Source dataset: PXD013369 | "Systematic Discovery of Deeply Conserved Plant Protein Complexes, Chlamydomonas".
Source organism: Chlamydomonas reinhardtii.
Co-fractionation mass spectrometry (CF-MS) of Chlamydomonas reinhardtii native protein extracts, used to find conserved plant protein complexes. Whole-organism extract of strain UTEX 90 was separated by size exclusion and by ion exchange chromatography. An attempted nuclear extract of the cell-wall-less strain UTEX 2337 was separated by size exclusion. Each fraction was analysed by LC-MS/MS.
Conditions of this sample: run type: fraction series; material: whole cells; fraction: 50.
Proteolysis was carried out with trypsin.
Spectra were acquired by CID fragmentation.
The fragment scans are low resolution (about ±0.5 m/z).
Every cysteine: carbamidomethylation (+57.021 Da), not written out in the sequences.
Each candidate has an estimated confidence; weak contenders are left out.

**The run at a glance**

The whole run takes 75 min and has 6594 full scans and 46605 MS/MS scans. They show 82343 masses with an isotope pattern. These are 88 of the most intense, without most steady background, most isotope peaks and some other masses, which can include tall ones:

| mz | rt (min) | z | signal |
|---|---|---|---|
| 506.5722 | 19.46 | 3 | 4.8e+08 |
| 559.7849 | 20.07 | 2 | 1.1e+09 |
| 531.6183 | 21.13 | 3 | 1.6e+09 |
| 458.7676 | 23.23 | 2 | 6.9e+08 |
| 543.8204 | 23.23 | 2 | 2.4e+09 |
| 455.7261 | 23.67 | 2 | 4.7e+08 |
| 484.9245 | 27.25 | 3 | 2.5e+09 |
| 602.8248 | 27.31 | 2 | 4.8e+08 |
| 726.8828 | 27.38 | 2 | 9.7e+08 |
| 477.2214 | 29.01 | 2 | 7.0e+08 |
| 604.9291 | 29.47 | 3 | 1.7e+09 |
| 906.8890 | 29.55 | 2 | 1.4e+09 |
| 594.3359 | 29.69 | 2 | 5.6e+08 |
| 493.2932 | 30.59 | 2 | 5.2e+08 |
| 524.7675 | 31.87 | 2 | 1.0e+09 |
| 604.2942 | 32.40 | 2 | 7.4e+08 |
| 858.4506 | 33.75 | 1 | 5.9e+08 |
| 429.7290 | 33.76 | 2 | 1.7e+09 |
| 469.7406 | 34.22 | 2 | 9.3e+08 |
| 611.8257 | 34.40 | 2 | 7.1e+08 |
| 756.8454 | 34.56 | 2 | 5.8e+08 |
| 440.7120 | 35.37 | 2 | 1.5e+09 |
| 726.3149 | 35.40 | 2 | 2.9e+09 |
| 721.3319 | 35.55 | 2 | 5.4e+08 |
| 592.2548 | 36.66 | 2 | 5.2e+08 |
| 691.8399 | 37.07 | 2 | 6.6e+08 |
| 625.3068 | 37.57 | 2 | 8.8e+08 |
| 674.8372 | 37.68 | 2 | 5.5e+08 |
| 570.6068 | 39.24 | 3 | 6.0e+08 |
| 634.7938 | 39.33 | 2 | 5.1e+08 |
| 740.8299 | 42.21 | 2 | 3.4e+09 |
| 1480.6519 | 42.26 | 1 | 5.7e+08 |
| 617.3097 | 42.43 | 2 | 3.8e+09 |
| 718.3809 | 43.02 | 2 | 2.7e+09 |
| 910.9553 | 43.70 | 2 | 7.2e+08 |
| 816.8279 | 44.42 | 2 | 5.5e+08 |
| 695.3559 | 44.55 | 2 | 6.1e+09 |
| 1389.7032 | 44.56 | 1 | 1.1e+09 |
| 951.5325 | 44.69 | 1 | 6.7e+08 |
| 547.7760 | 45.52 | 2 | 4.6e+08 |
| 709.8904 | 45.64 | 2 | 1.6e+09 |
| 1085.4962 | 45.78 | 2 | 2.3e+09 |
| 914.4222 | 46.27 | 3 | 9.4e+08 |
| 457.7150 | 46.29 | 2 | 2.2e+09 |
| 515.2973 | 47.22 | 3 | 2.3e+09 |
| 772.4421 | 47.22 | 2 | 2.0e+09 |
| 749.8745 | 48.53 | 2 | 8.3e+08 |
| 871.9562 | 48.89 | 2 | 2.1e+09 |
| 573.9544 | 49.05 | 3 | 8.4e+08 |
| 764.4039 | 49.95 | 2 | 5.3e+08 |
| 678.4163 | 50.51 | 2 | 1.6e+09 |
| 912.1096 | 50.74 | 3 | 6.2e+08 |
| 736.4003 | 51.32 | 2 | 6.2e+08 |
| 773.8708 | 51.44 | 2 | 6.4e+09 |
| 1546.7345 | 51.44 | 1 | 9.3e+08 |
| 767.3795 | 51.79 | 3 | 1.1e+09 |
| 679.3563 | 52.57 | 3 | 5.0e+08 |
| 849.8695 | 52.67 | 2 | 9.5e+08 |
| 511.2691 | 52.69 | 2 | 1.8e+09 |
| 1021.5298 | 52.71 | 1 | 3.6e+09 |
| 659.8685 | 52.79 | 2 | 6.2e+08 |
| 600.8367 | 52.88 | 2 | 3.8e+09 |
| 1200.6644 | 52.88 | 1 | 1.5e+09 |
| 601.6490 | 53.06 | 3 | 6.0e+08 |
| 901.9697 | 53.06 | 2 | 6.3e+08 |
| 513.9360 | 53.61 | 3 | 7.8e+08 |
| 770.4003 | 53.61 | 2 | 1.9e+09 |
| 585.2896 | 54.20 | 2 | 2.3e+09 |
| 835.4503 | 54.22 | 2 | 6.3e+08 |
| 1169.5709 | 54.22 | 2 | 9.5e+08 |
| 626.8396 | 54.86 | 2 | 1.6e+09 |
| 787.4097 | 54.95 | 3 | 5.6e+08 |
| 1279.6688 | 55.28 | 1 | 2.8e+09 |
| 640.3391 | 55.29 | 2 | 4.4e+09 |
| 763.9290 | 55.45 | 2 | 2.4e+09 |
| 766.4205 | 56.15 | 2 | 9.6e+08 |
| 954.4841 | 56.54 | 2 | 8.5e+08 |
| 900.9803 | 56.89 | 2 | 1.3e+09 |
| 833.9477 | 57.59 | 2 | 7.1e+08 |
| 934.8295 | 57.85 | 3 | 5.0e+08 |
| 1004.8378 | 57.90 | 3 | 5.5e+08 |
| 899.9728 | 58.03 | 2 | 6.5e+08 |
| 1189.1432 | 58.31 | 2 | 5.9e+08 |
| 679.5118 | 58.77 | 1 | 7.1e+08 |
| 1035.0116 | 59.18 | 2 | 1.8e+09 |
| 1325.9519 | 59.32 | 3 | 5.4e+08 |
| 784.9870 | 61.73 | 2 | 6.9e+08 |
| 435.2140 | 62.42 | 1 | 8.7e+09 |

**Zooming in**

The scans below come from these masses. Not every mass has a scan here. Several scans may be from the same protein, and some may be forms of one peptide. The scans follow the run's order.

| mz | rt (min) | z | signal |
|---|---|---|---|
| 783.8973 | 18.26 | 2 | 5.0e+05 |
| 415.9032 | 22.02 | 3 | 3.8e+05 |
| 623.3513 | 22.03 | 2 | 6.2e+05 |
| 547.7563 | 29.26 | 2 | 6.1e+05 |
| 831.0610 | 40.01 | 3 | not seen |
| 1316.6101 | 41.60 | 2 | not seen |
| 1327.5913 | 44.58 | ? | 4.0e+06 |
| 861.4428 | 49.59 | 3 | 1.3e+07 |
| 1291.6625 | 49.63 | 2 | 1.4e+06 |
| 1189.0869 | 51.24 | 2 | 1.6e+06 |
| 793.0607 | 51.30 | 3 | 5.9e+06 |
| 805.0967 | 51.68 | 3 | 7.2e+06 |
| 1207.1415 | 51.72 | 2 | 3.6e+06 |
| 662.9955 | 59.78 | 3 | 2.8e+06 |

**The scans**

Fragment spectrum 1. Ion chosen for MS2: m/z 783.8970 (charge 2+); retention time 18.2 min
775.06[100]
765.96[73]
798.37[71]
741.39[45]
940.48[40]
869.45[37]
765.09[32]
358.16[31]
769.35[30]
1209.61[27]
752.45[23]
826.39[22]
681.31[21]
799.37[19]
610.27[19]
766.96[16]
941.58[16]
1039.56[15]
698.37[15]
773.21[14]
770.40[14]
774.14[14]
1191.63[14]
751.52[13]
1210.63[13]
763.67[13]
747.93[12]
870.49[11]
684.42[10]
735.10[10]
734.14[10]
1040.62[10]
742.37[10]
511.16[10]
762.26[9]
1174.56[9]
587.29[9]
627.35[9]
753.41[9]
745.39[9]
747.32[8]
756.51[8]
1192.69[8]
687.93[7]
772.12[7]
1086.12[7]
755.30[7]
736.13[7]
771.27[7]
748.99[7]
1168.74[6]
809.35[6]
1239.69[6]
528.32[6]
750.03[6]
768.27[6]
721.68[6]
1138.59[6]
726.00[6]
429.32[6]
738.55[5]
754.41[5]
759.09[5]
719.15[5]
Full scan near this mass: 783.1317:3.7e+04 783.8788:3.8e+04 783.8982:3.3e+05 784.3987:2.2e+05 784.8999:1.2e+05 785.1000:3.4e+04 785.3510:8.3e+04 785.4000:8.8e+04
Match: QAQAEVAAGPGGTAPGGK
P(correct): 0.99
Peak labels:
m/z 358.16: y4
m/z 429.32: y5
m/z 511.16: b5-NH3
m/z 528.32: b5
m/z 587.29: y7
m/z 610.27: b6-NH3
m/z 627.35: b6
m/z 681.31: b7-NH3
m/z 684.42: y16++
m/z 698.37: b7
m/z 741.39: y9
m/z 742.37: y9 isotope
m/z 752.45: b8-NH3
m/z 753.41: b8-NH3 isotope
m/z 769.35: b8
m/z 770.40: b8 isotope
m/z 775.06: precursor-H2O++
m/z 798.37: y10
m/z 799.37: y10 isotope
m/z 809.35: b9-NH3
m/z 826.39: b9
m/z 869.45: y11
m/z 870.49: y11 isotope
m/z 940.48: y12
m/z 941.58: y12 isotope
m/z 1039.56: y13
m/z 1040.62: y13 isotope
m/z 1138.59: b13
m/z 1168.74: y14
m/z 1191.63: b14-H2O
m/z 1209.61: b14
m/z 1210.63: b14 isotope
m/z 1239.69: y15

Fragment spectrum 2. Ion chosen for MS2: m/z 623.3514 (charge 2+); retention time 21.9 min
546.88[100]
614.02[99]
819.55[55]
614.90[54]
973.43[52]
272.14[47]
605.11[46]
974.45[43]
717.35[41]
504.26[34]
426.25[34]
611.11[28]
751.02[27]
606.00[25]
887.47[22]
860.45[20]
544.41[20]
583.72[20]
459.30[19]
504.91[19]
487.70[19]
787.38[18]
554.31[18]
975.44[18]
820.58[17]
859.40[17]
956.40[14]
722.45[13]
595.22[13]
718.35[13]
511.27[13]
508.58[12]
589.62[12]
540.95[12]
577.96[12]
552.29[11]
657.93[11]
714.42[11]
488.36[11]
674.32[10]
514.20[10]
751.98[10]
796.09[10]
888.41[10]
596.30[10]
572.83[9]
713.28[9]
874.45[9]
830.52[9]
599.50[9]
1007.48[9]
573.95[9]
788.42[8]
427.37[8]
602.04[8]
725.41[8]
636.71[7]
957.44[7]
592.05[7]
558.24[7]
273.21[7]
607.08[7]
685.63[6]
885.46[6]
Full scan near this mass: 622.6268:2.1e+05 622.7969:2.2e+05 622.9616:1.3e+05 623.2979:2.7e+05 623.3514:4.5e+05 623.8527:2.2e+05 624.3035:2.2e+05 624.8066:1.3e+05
Match: GTISGIYKPGPR
P(correct): 0.99
Peak labels:
m/z 272.14: y2 or b3
m/z 426.25: y4
m/z 427.37: y4 isotope
m/z 487.70: y9++ or b10++
m/z 511.27: b6-H2O
m/z 544.41: y10++
m/z 554.31: y5
m/z 614.02: precursor-H2O++
m/z 674.32: b7-H2O
m/z 717.35: y6
m/z 718.35: y6 isotope
m/z 830.52: y7
m/z 887.47: y8
m/z 888.41: y8 isotope
m/z 956.40: b10-H2O or y9-H2O

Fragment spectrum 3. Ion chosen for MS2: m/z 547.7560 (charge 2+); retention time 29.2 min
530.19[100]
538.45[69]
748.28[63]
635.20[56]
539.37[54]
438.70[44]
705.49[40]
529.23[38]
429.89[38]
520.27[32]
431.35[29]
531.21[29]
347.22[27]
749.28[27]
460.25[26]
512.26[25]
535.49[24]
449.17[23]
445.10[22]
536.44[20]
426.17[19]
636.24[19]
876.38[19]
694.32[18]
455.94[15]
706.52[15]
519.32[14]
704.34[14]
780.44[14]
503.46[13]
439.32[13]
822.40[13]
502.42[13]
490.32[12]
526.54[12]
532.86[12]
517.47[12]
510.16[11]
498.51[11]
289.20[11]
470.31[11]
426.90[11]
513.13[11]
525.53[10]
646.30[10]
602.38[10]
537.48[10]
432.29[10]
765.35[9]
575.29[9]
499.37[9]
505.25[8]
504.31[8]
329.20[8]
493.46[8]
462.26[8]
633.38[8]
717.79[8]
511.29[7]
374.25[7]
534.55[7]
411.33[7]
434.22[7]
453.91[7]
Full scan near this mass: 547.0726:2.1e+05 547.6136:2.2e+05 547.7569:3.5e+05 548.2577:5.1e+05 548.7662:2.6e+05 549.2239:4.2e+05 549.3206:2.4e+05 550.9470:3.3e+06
Match: AFQIDACGGR
P(correct): 0.99
Peak labels:
m/z 289.20: y3
m/z 329.20: b3-H2O
m/z 347.22: b3
m/z 438.70: y8++
m/z 449.17: y4
m/z 460.25: b4
m/z 512.26: y9++
m/z 520.27: y5
m/z 538.45: precursor-H2O++
m/z 575.29: b5
m/z 635.20: y6
m/z 636.24: y6 isotope
m/z 646.30: b6
m/z 748.28: y7
m/z 749.28: y7 isotope
m/z 876.38: y8

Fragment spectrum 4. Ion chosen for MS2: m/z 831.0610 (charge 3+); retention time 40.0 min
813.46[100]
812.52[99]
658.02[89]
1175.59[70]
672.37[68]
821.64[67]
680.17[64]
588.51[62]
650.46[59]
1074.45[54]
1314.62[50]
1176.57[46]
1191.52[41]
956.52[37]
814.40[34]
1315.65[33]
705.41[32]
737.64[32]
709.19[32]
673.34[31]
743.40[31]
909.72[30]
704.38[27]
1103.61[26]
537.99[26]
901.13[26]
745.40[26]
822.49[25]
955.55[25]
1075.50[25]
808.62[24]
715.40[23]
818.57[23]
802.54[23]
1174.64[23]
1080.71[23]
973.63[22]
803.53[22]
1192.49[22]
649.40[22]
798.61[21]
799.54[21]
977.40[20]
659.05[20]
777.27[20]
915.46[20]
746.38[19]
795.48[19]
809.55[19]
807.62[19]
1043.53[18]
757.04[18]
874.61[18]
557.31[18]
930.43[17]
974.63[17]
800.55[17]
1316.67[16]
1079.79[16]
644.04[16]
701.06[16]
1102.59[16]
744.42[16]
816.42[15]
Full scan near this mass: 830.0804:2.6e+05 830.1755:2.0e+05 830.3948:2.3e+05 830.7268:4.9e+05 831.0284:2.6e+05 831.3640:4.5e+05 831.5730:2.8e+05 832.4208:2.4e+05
Match: SDGAGGGGRPSTSNLPTFSAPDDVAR at M+2
P(correct): 0.90
Peak labels:
m/z 557.31: y5-H2O
m/z 588.51: y11++
m/z 658.02: b15++
m/z 672.37: y6
m/z 673.34: y6 isotope
m/z 715.40: b9
m/z 743.40: y7
m/z 744.42: y7 isotope
m/z 745.40: y14++
m/z 757.04: b17++
m/z 909.72: b20++
m/z 977.40: y9
m/z 1175.59: y11
m/z 1176.57: y11 isotope
m/z 1314.62: b15
m/z 1315.65: b15 isotope

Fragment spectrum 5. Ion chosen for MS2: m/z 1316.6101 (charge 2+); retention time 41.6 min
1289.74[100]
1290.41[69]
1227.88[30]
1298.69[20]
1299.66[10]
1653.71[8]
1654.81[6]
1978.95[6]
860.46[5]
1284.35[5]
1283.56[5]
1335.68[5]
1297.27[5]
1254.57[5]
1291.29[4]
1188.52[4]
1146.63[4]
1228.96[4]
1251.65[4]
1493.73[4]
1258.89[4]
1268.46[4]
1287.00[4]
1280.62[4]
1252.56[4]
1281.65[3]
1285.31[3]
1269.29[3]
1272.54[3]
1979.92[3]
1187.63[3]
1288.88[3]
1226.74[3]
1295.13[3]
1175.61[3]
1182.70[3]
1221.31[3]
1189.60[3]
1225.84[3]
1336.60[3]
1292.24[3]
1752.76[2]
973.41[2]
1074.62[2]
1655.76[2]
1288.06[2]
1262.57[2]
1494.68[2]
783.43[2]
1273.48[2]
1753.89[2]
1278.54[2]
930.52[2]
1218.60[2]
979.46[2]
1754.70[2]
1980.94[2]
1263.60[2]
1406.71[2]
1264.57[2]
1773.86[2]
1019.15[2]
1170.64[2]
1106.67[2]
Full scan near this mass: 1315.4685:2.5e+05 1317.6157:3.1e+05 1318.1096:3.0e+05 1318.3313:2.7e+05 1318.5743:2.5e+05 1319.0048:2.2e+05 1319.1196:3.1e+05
Match: GVLAGQAGPEVCSACTTLGQSSCPPK
P(correct): 0.90
Peak labels:
m/z 860.46: y8
m/z 973.41: y9
m/z 1074.62: y10
m/z 1146.63: y22++
m/z 1175.61: y11
m/z 1226.74: b13
m/z 1280.62: b14-NH3
m/z 1281.65: b14-NH3 isotope
m/z 1335.68: y12
m/z 1336.60: y12 isotope
m/z 1493.73: y14
m/z 1494.68: y14 isotope
m/z 1653.71: y15
m/z 1654.81: y15 isotope
m/z 1752.76: y16
m/z 1753.89: y16 isotope
m/z 1978.95: y18
m/z 1979.92: y18 isotope

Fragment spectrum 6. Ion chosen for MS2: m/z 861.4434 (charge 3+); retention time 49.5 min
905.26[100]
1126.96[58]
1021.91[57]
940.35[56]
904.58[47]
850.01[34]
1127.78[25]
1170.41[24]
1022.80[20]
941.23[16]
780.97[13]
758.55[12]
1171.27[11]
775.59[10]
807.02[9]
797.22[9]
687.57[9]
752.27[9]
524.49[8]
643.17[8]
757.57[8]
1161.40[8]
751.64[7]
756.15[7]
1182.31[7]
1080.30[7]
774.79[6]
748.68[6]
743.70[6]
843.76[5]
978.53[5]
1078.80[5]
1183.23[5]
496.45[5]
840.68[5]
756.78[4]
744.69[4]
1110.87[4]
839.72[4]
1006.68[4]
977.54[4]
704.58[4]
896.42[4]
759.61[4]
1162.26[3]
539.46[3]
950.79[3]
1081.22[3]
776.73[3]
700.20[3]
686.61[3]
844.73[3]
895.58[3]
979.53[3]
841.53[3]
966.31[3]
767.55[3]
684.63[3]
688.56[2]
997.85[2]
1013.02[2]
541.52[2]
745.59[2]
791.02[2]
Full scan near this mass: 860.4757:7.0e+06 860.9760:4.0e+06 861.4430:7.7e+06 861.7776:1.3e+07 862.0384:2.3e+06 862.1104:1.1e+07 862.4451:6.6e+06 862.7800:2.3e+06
Match: QDSPIYAPVTPEFRPAELPETPK
P(correct): 0.90
Peak labels:
m/z 775.59: b7
m/z 776.73: b7 isotope
m/z 850.01: b15++
m/z 904.58: y16++
m/z 940.35: y17++
m/z 1021.91: y18++
m/z 1126.96: y20++
m/z 1170.41: y21++ or b21++

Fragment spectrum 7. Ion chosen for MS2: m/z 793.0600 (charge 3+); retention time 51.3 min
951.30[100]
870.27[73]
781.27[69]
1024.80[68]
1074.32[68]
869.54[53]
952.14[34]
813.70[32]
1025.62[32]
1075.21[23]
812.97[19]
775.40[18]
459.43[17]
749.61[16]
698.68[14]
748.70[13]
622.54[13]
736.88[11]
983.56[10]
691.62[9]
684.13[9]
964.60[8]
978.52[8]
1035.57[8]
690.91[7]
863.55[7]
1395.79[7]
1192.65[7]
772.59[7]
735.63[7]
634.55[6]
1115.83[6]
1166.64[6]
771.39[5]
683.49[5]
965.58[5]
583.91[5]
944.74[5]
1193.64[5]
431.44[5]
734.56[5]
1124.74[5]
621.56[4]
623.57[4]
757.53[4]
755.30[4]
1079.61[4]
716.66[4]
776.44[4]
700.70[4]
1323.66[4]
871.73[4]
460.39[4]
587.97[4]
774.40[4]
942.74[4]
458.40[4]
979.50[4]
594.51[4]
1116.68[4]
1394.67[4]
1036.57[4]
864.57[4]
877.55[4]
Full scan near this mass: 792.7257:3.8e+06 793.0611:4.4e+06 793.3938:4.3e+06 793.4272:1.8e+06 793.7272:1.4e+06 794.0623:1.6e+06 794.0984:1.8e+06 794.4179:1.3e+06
Match: QTVFYLEDTLMASKDETISGK at M+1
P(correct): 0.99
Peak labels:
m/z 458.40: b4-H2O
m/z 459.43: b4-NH3
m/z 460.39: b4-NH3 isotope
m/z 583.91: y11++
m/z 622.54: b5-NH3
m/z 623.57: b5-NH3 isotope
m/z 690.91: y13++
m/z 734.56: b6-H2O
m/z 748.70: y14++
m/z 749.61: y7
m/z 812.97: y15++
m/z 869.54: y16++
m/z 877.55: y8
m/z 951.30: y17++
m/z 964.60: y9
m/z 965.58: y9 isotope
m/z 1024.80: y18++
m/z 1035.57: y10
m/z 1036.57: y10 isotope
m/z 1074.32: y19++
m/z 1079.61: b9-H2O
m/z 1124.74: y20++
m/z 1166.64: y11
m/z 1192.65: b10-H2O
m/z 1193.64: b10-H2O isotope
m/z 1323.66: b11-H2O

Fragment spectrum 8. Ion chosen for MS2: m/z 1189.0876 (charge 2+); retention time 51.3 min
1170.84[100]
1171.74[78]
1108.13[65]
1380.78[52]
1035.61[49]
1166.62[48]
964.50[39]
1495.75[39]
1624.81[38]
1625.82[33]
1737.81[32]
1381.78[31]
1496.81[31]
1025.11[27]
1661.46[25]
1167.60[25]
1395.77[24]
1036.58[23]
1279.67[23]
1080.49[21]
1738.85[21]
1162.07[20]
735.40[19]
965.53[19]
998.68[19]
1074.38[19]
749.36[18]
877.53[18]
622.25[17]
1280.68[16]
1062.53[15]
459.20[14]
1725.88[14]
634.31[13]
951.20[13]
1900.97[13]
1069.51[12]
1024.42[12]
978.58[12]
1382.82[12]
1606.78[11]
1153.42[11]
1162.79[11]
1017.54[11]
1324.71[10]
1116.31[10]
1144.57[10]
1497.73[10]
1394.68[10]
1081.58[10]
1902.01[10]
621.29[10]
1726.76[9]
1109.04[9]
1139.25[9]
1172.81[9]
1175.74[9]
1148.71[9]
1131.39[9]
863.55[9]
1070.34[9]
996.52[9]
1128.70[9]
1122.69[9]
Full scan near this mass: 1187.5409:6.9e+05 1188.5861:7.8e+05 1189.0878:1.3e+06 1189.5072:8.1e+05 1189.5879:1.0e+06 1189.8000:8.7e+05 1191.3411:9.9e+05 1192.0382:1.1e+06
Match: QTVFYLEDTLMASKDETISGK at M+1
P(correct): 0.99
Peak labels:
m/z 459.20: b4-NH3
m/z 621.29: b5-H2O
m/z 622.25: b5-NH3
m/z 634.31: y6
m/z 735.40: b6-NH3
m/z 749.36: y7
m/z 863.55: b7-H2O
m/z 877.53: y8
m/z 951.20: y17++
m/z 964.50: y9
m/z 965.53: y9 isotope
m/z 978.58: b8-H2O
m/z 996.52: b8
m/z 1017.54: y10-H2O
m/z 1035.61: y10
m/z 1036.58: y10 isotope
m/z 1069.51: a9
m/z 1080.49: b9-NH3
m/z 1081.58: b9-NH3 isotope
m/z 1166.62: y11
m/z 1167.60: y11 isotope
m/z 1279.67: y12
m/z 1280.68: y12 isotope
m/z 1324.71: b11-NH3
m/z 1380.78: y13
m/z 1381.78: y13 isotope
m/z 1394.68: b12-H2O
m/z 1395.77: b12-NH3
m/z 1495.75: y14
m/z 1496.81: y14 isotope
m/z 1606.78: y15-H2O
m/z 1624.81: y15
m/z 1625.82: y15 isotope
m/z 1725.88: b15-NH3
m/z 1726.76: b15-NH3 isotope
m/z 1737.81: y16
m/z 1738.85: y16 isotope
m/z 1900.97: y17
m/z 1902.01: y17 isotope

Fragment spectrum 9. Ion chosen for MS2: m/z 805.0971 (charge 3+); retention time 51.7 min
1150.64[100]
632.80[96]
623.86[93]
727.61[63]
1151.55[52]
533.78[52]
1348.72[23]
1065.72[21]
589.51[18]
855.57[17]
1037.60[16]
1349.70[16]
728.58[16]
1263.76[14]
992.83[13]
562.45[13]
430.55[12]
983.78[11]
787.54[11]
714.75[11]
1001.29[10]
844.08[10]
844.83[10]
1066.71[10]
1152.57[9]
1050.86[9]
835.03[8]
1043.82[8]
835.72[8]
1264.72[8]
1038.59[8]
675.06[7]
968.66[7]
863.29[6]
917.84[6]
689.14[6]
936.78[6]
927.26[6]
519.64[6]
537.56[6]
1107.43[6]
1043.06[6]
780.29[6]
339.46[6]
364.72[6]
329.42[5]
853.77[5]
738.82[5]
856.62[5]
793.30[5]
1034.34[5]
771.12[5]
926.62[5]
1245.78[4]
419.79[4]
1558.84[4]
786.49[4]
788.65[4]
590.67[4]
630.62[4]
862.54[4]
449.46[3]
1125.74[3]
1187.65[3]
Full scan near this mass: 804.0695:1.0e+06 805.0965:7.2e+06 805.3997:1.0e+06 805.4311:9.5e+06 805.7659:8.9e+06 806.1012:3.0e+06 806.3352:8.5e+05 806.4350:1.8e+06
Match: DADFIKPSYIPTPIQPSITPGR
P(correct): 0.99
Peak labels:
m/z 329.42: y3
m/z 533.78: y10++
m/z 562.45: b5
m/z 632.80: y12++
m/z 675.06: b12++
m/z 689.14: y13++
m/z 714.75: b13-H2O++
m/z 727.61: y7
m/z 728.58: y7 isotope
m/z 780.29: b14++
m/z 787.54: b7
m/z 788.65: b7 isotope
m/z 835.03: b15-H2O++
m/z 844.08: b15++
m/z 855.57: y8
m/z 862.54: y16++
m/z 926.62: y17++
m/z 968.66: y9
m/z 992.83: b18++
m/z 1034.34: b19-H2O++
m/z 1037.60: b9
m/z 1038.59: b9 isotope
m/z 1043.06: b19++
m/z 1065.72: y10
m/z 1066.71: y10 isotope
m/z 1150.64: b10
m/z 1151.55: b10 isotope
m/z 1245.78: y12-H2O
m/z 1263.76: y12
m/z 1264.72: y12 isotope
m/z 1348.72: b12
m/z 1349.70: b12 isotope
m/z 1558.84: b14

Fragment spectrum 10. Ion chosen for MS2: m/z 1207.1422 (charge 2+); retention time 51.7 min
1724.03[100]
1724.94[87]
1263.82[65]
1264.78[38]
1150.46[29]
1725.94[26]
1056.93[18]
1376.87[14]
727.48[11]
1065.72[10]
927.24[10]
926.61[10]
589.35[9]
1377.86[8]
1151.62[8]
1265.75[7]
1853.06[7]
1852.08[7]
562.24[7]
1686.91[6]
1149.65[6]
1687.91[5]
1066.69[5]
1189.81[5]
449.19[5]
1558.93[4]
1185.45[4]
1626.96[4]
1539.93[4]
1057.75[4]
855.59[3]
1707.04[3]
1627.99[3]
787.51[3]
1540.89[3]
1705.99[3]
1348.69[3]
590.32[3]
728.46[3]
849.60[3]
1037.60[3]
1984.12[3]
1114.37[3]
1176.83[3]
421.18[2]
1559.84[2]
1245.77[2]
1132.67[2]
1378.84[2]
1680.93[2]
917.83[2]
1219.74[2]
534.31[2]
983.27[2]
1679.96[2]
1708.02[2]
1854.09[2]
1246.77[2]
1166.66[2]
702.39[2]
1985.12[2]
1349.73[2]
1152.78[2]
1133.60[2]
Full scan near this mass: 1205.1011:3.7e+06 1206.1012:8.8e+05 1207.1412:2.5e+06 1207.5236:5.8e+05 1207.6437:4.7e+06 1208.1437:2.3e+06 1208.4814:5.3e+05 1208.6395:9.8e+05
The same neutral mass as scan 9, in a different charge state and at about the same time. The peaks in common include that scan's b10, b12, b14, y7, y8, y10, y12 and y17++.
Match: DADFIKPSYIPTPIQPSITPGR
P(correct): 0.99
Peak labels:
m/z 421.18: a4
m/z 449.19: b4
m/z 534.31: a5
m/z 562.24: b5
m/z 727.48: y7
m/z 728.46: y7 isotope
m/z 787.51: b7
m/z 855.59: y8
m/z 926.61: y17++
m/z 1037.60: b9
m/z 1056.93: y19++
m/z 1065.72: y10
m/z 1066.69: y10 isotope
m/z 1114.37: y20++
m/z 1132.67: b10-H2O
m/z 1150.46: b10
m/z 1151.62: b10 isotope
m/z 1166.66: y11
m/z 1219.74: a11
m/z 1245.77: y12-H2O
m/z 1263.82: y12
m/z 1264.78: y12 isotope
m/z 1348.69: b12
m/z 1349.73: b12 isotope
m/z 1376.87: y13
m/z 1377.86: y13 isotope
m/z 1539.93: y14
m/z 1558.93: b14
m/z 1559.84: b14 isotope
m/z 1626.96: y15
m/z 1627.99: y15 isotope
m/z 1686.91: b15
m/z 1687.91: b15 isotope
m/z 1705.99: y16-H2O
m/z 1724.03: y16
m/z 1724.94: y16 isotope
m/z 1852.08: y17
m/z 1984.12: b18
m/z 1985.12: b18 isotope

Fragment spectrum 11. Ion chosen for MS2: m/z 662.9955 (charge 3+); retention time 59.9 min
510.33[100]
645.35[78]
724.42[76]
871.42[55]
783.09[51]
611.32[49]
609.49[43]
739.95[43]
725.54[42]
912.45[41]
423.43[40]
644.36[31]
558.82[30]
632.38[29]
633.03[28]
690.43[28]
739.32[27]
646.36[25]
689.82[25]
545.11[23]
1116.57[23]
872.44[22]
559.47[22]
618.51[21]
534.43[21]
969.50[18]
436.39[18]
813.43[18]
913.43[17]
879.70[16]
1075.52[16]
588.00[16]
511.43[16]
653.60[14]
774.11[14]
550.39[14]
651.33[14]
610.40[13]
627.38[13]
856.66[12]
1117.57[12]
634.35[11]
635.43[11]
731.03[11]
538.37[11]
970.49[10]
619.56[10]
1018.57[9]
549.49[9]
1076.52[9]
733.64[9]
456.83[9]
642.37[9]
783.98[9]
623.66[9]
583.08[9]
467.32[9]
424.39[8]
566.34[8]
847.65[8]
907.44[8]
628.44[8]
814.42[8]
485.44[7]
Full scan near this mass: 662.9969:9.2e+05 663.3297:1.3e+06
Match: NDYVHALVGFFDVSFTR
P(correct): 0.99
Peak labels:
m/z 423.43: y3
m/z 424.39: y3 isotope
m/z 436.39: y7++
m/z 456.83: b8++
m/z 485.44: b9++
m/z 510.33: y4
m/z 511.43: y4 isotope
m/z 538.37: y9++
m/z 558.82: b10++
m/z 588.00: y10++
m/z 609.49: y5
m/z 610.40: y5 isotope
m/z 611.32: b5-H2O
m/z 632.38: b11++
m/z 644.36: y11++
m/z 689.82: b12++
m/z 724.42: y6
m/z 725.54: y6 isotope
m/z 783.09: b14++
m/z 813.43: b7
m/z 814.42: b7 isotope
m/z 847.65: b15-H2O++
m/z 856.66: b15++
m/z 871.42: y7
m/z 872.44: y7 isotope
m/z 879.70: y15++
m/z 912.45: b8
m/z 913.43: b8 isotope
m/z 969.50: b9
m/z 970.49: b9 isotope
m/z 1018.57: y8
m/z 1075.52: y9
m/z 1076.52: y9 isotope
m/z 1116.57: b10
m/z 1117.57: b10 isotope

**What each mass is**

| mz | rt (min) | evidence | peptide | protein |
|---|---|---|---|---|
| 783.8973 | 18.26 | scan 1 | QAQAEVAAGPGGTAPGGK | adenylate kinase (A8HYW3) |
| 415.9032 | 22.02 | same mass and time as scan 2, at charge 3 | GTISGIYKPGPR | Fibrocystin-L (A0A2K3DKH4) |
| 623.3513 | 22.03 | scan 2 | GTISGIYKPGPR | Fibrocystin-L (A0A2K3DKH4) |
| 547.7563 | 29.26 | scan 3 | AFQIDACGGR | Fibrocystin-L (A0A2K3DKH4) |
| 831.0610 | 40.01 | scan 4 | SDGAGGGGRPSTSNLPTFSAPDDVAR at M+2 | adenylate kinase (A8HYW3) |
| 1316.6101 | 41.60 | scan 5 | GVLAGQAGPEVCSACTTLGQSSCPPK | Fibrocystin-L (A0A2K3DKH4) |
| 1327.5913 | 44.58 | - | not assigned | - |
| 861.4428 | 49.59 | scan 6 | QDSPIYAPVTPEFRPAELPETPK | Uncharacterized protein (A8HVK7) |
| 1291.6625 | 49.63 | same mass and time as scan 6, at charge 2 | QDSPIYAPVTPEFRPAELPETPK | Uncharacterized protein (A8HVK7) |
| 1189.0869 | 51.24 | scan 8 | QTVFYLEDTLMASKDETISGK at M+1 | PRMT1 |
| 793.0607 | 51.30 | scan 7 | QTVFYLEDTLMASKDETISGK at M+1 | PRMT1 |
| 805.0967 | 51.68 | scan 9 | DADFIKPSYIPTPIQPSITPGR | Uncharacterized protein (A8HVK7) |
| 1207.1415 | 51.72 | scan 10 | DADFIKPSYIPTPIQPSITPGR | Uncharacterized protein (A8HVK7) |
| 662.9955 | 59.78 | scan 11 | NDYVHALVGFFDVSFTR | PRMT1 |

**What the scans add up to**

- Scans 1 and 4: 2 peptides of adenylate kinase (CHLRE_06g249900v5, A8HYW3). These scans cover residues 213-238 and 612-629 of its 1264 residues.
- Scans 2, 3 and 5: 3 peptides of Fibrocystin-L (CHLRE_07g340450v5, A0A2K3DKH4). These scans cover residues 1996-2005, 3687-3712 and 3874-3885 of its 4952 residues.
- Scans 6, 9 and 10: 2 peptides of Uncharacterized protein (CHLRE_06g273550v5, A8HVK7). These scans cover residues 44-88 of its 136 residues.
- Scans 7, 8 and 11: 2 peptides of Protein arginine N-methyltransferase 1 (PRMT1, A8IEF3). These scans cover residues 252-268 and 288-308 of its 345 residues.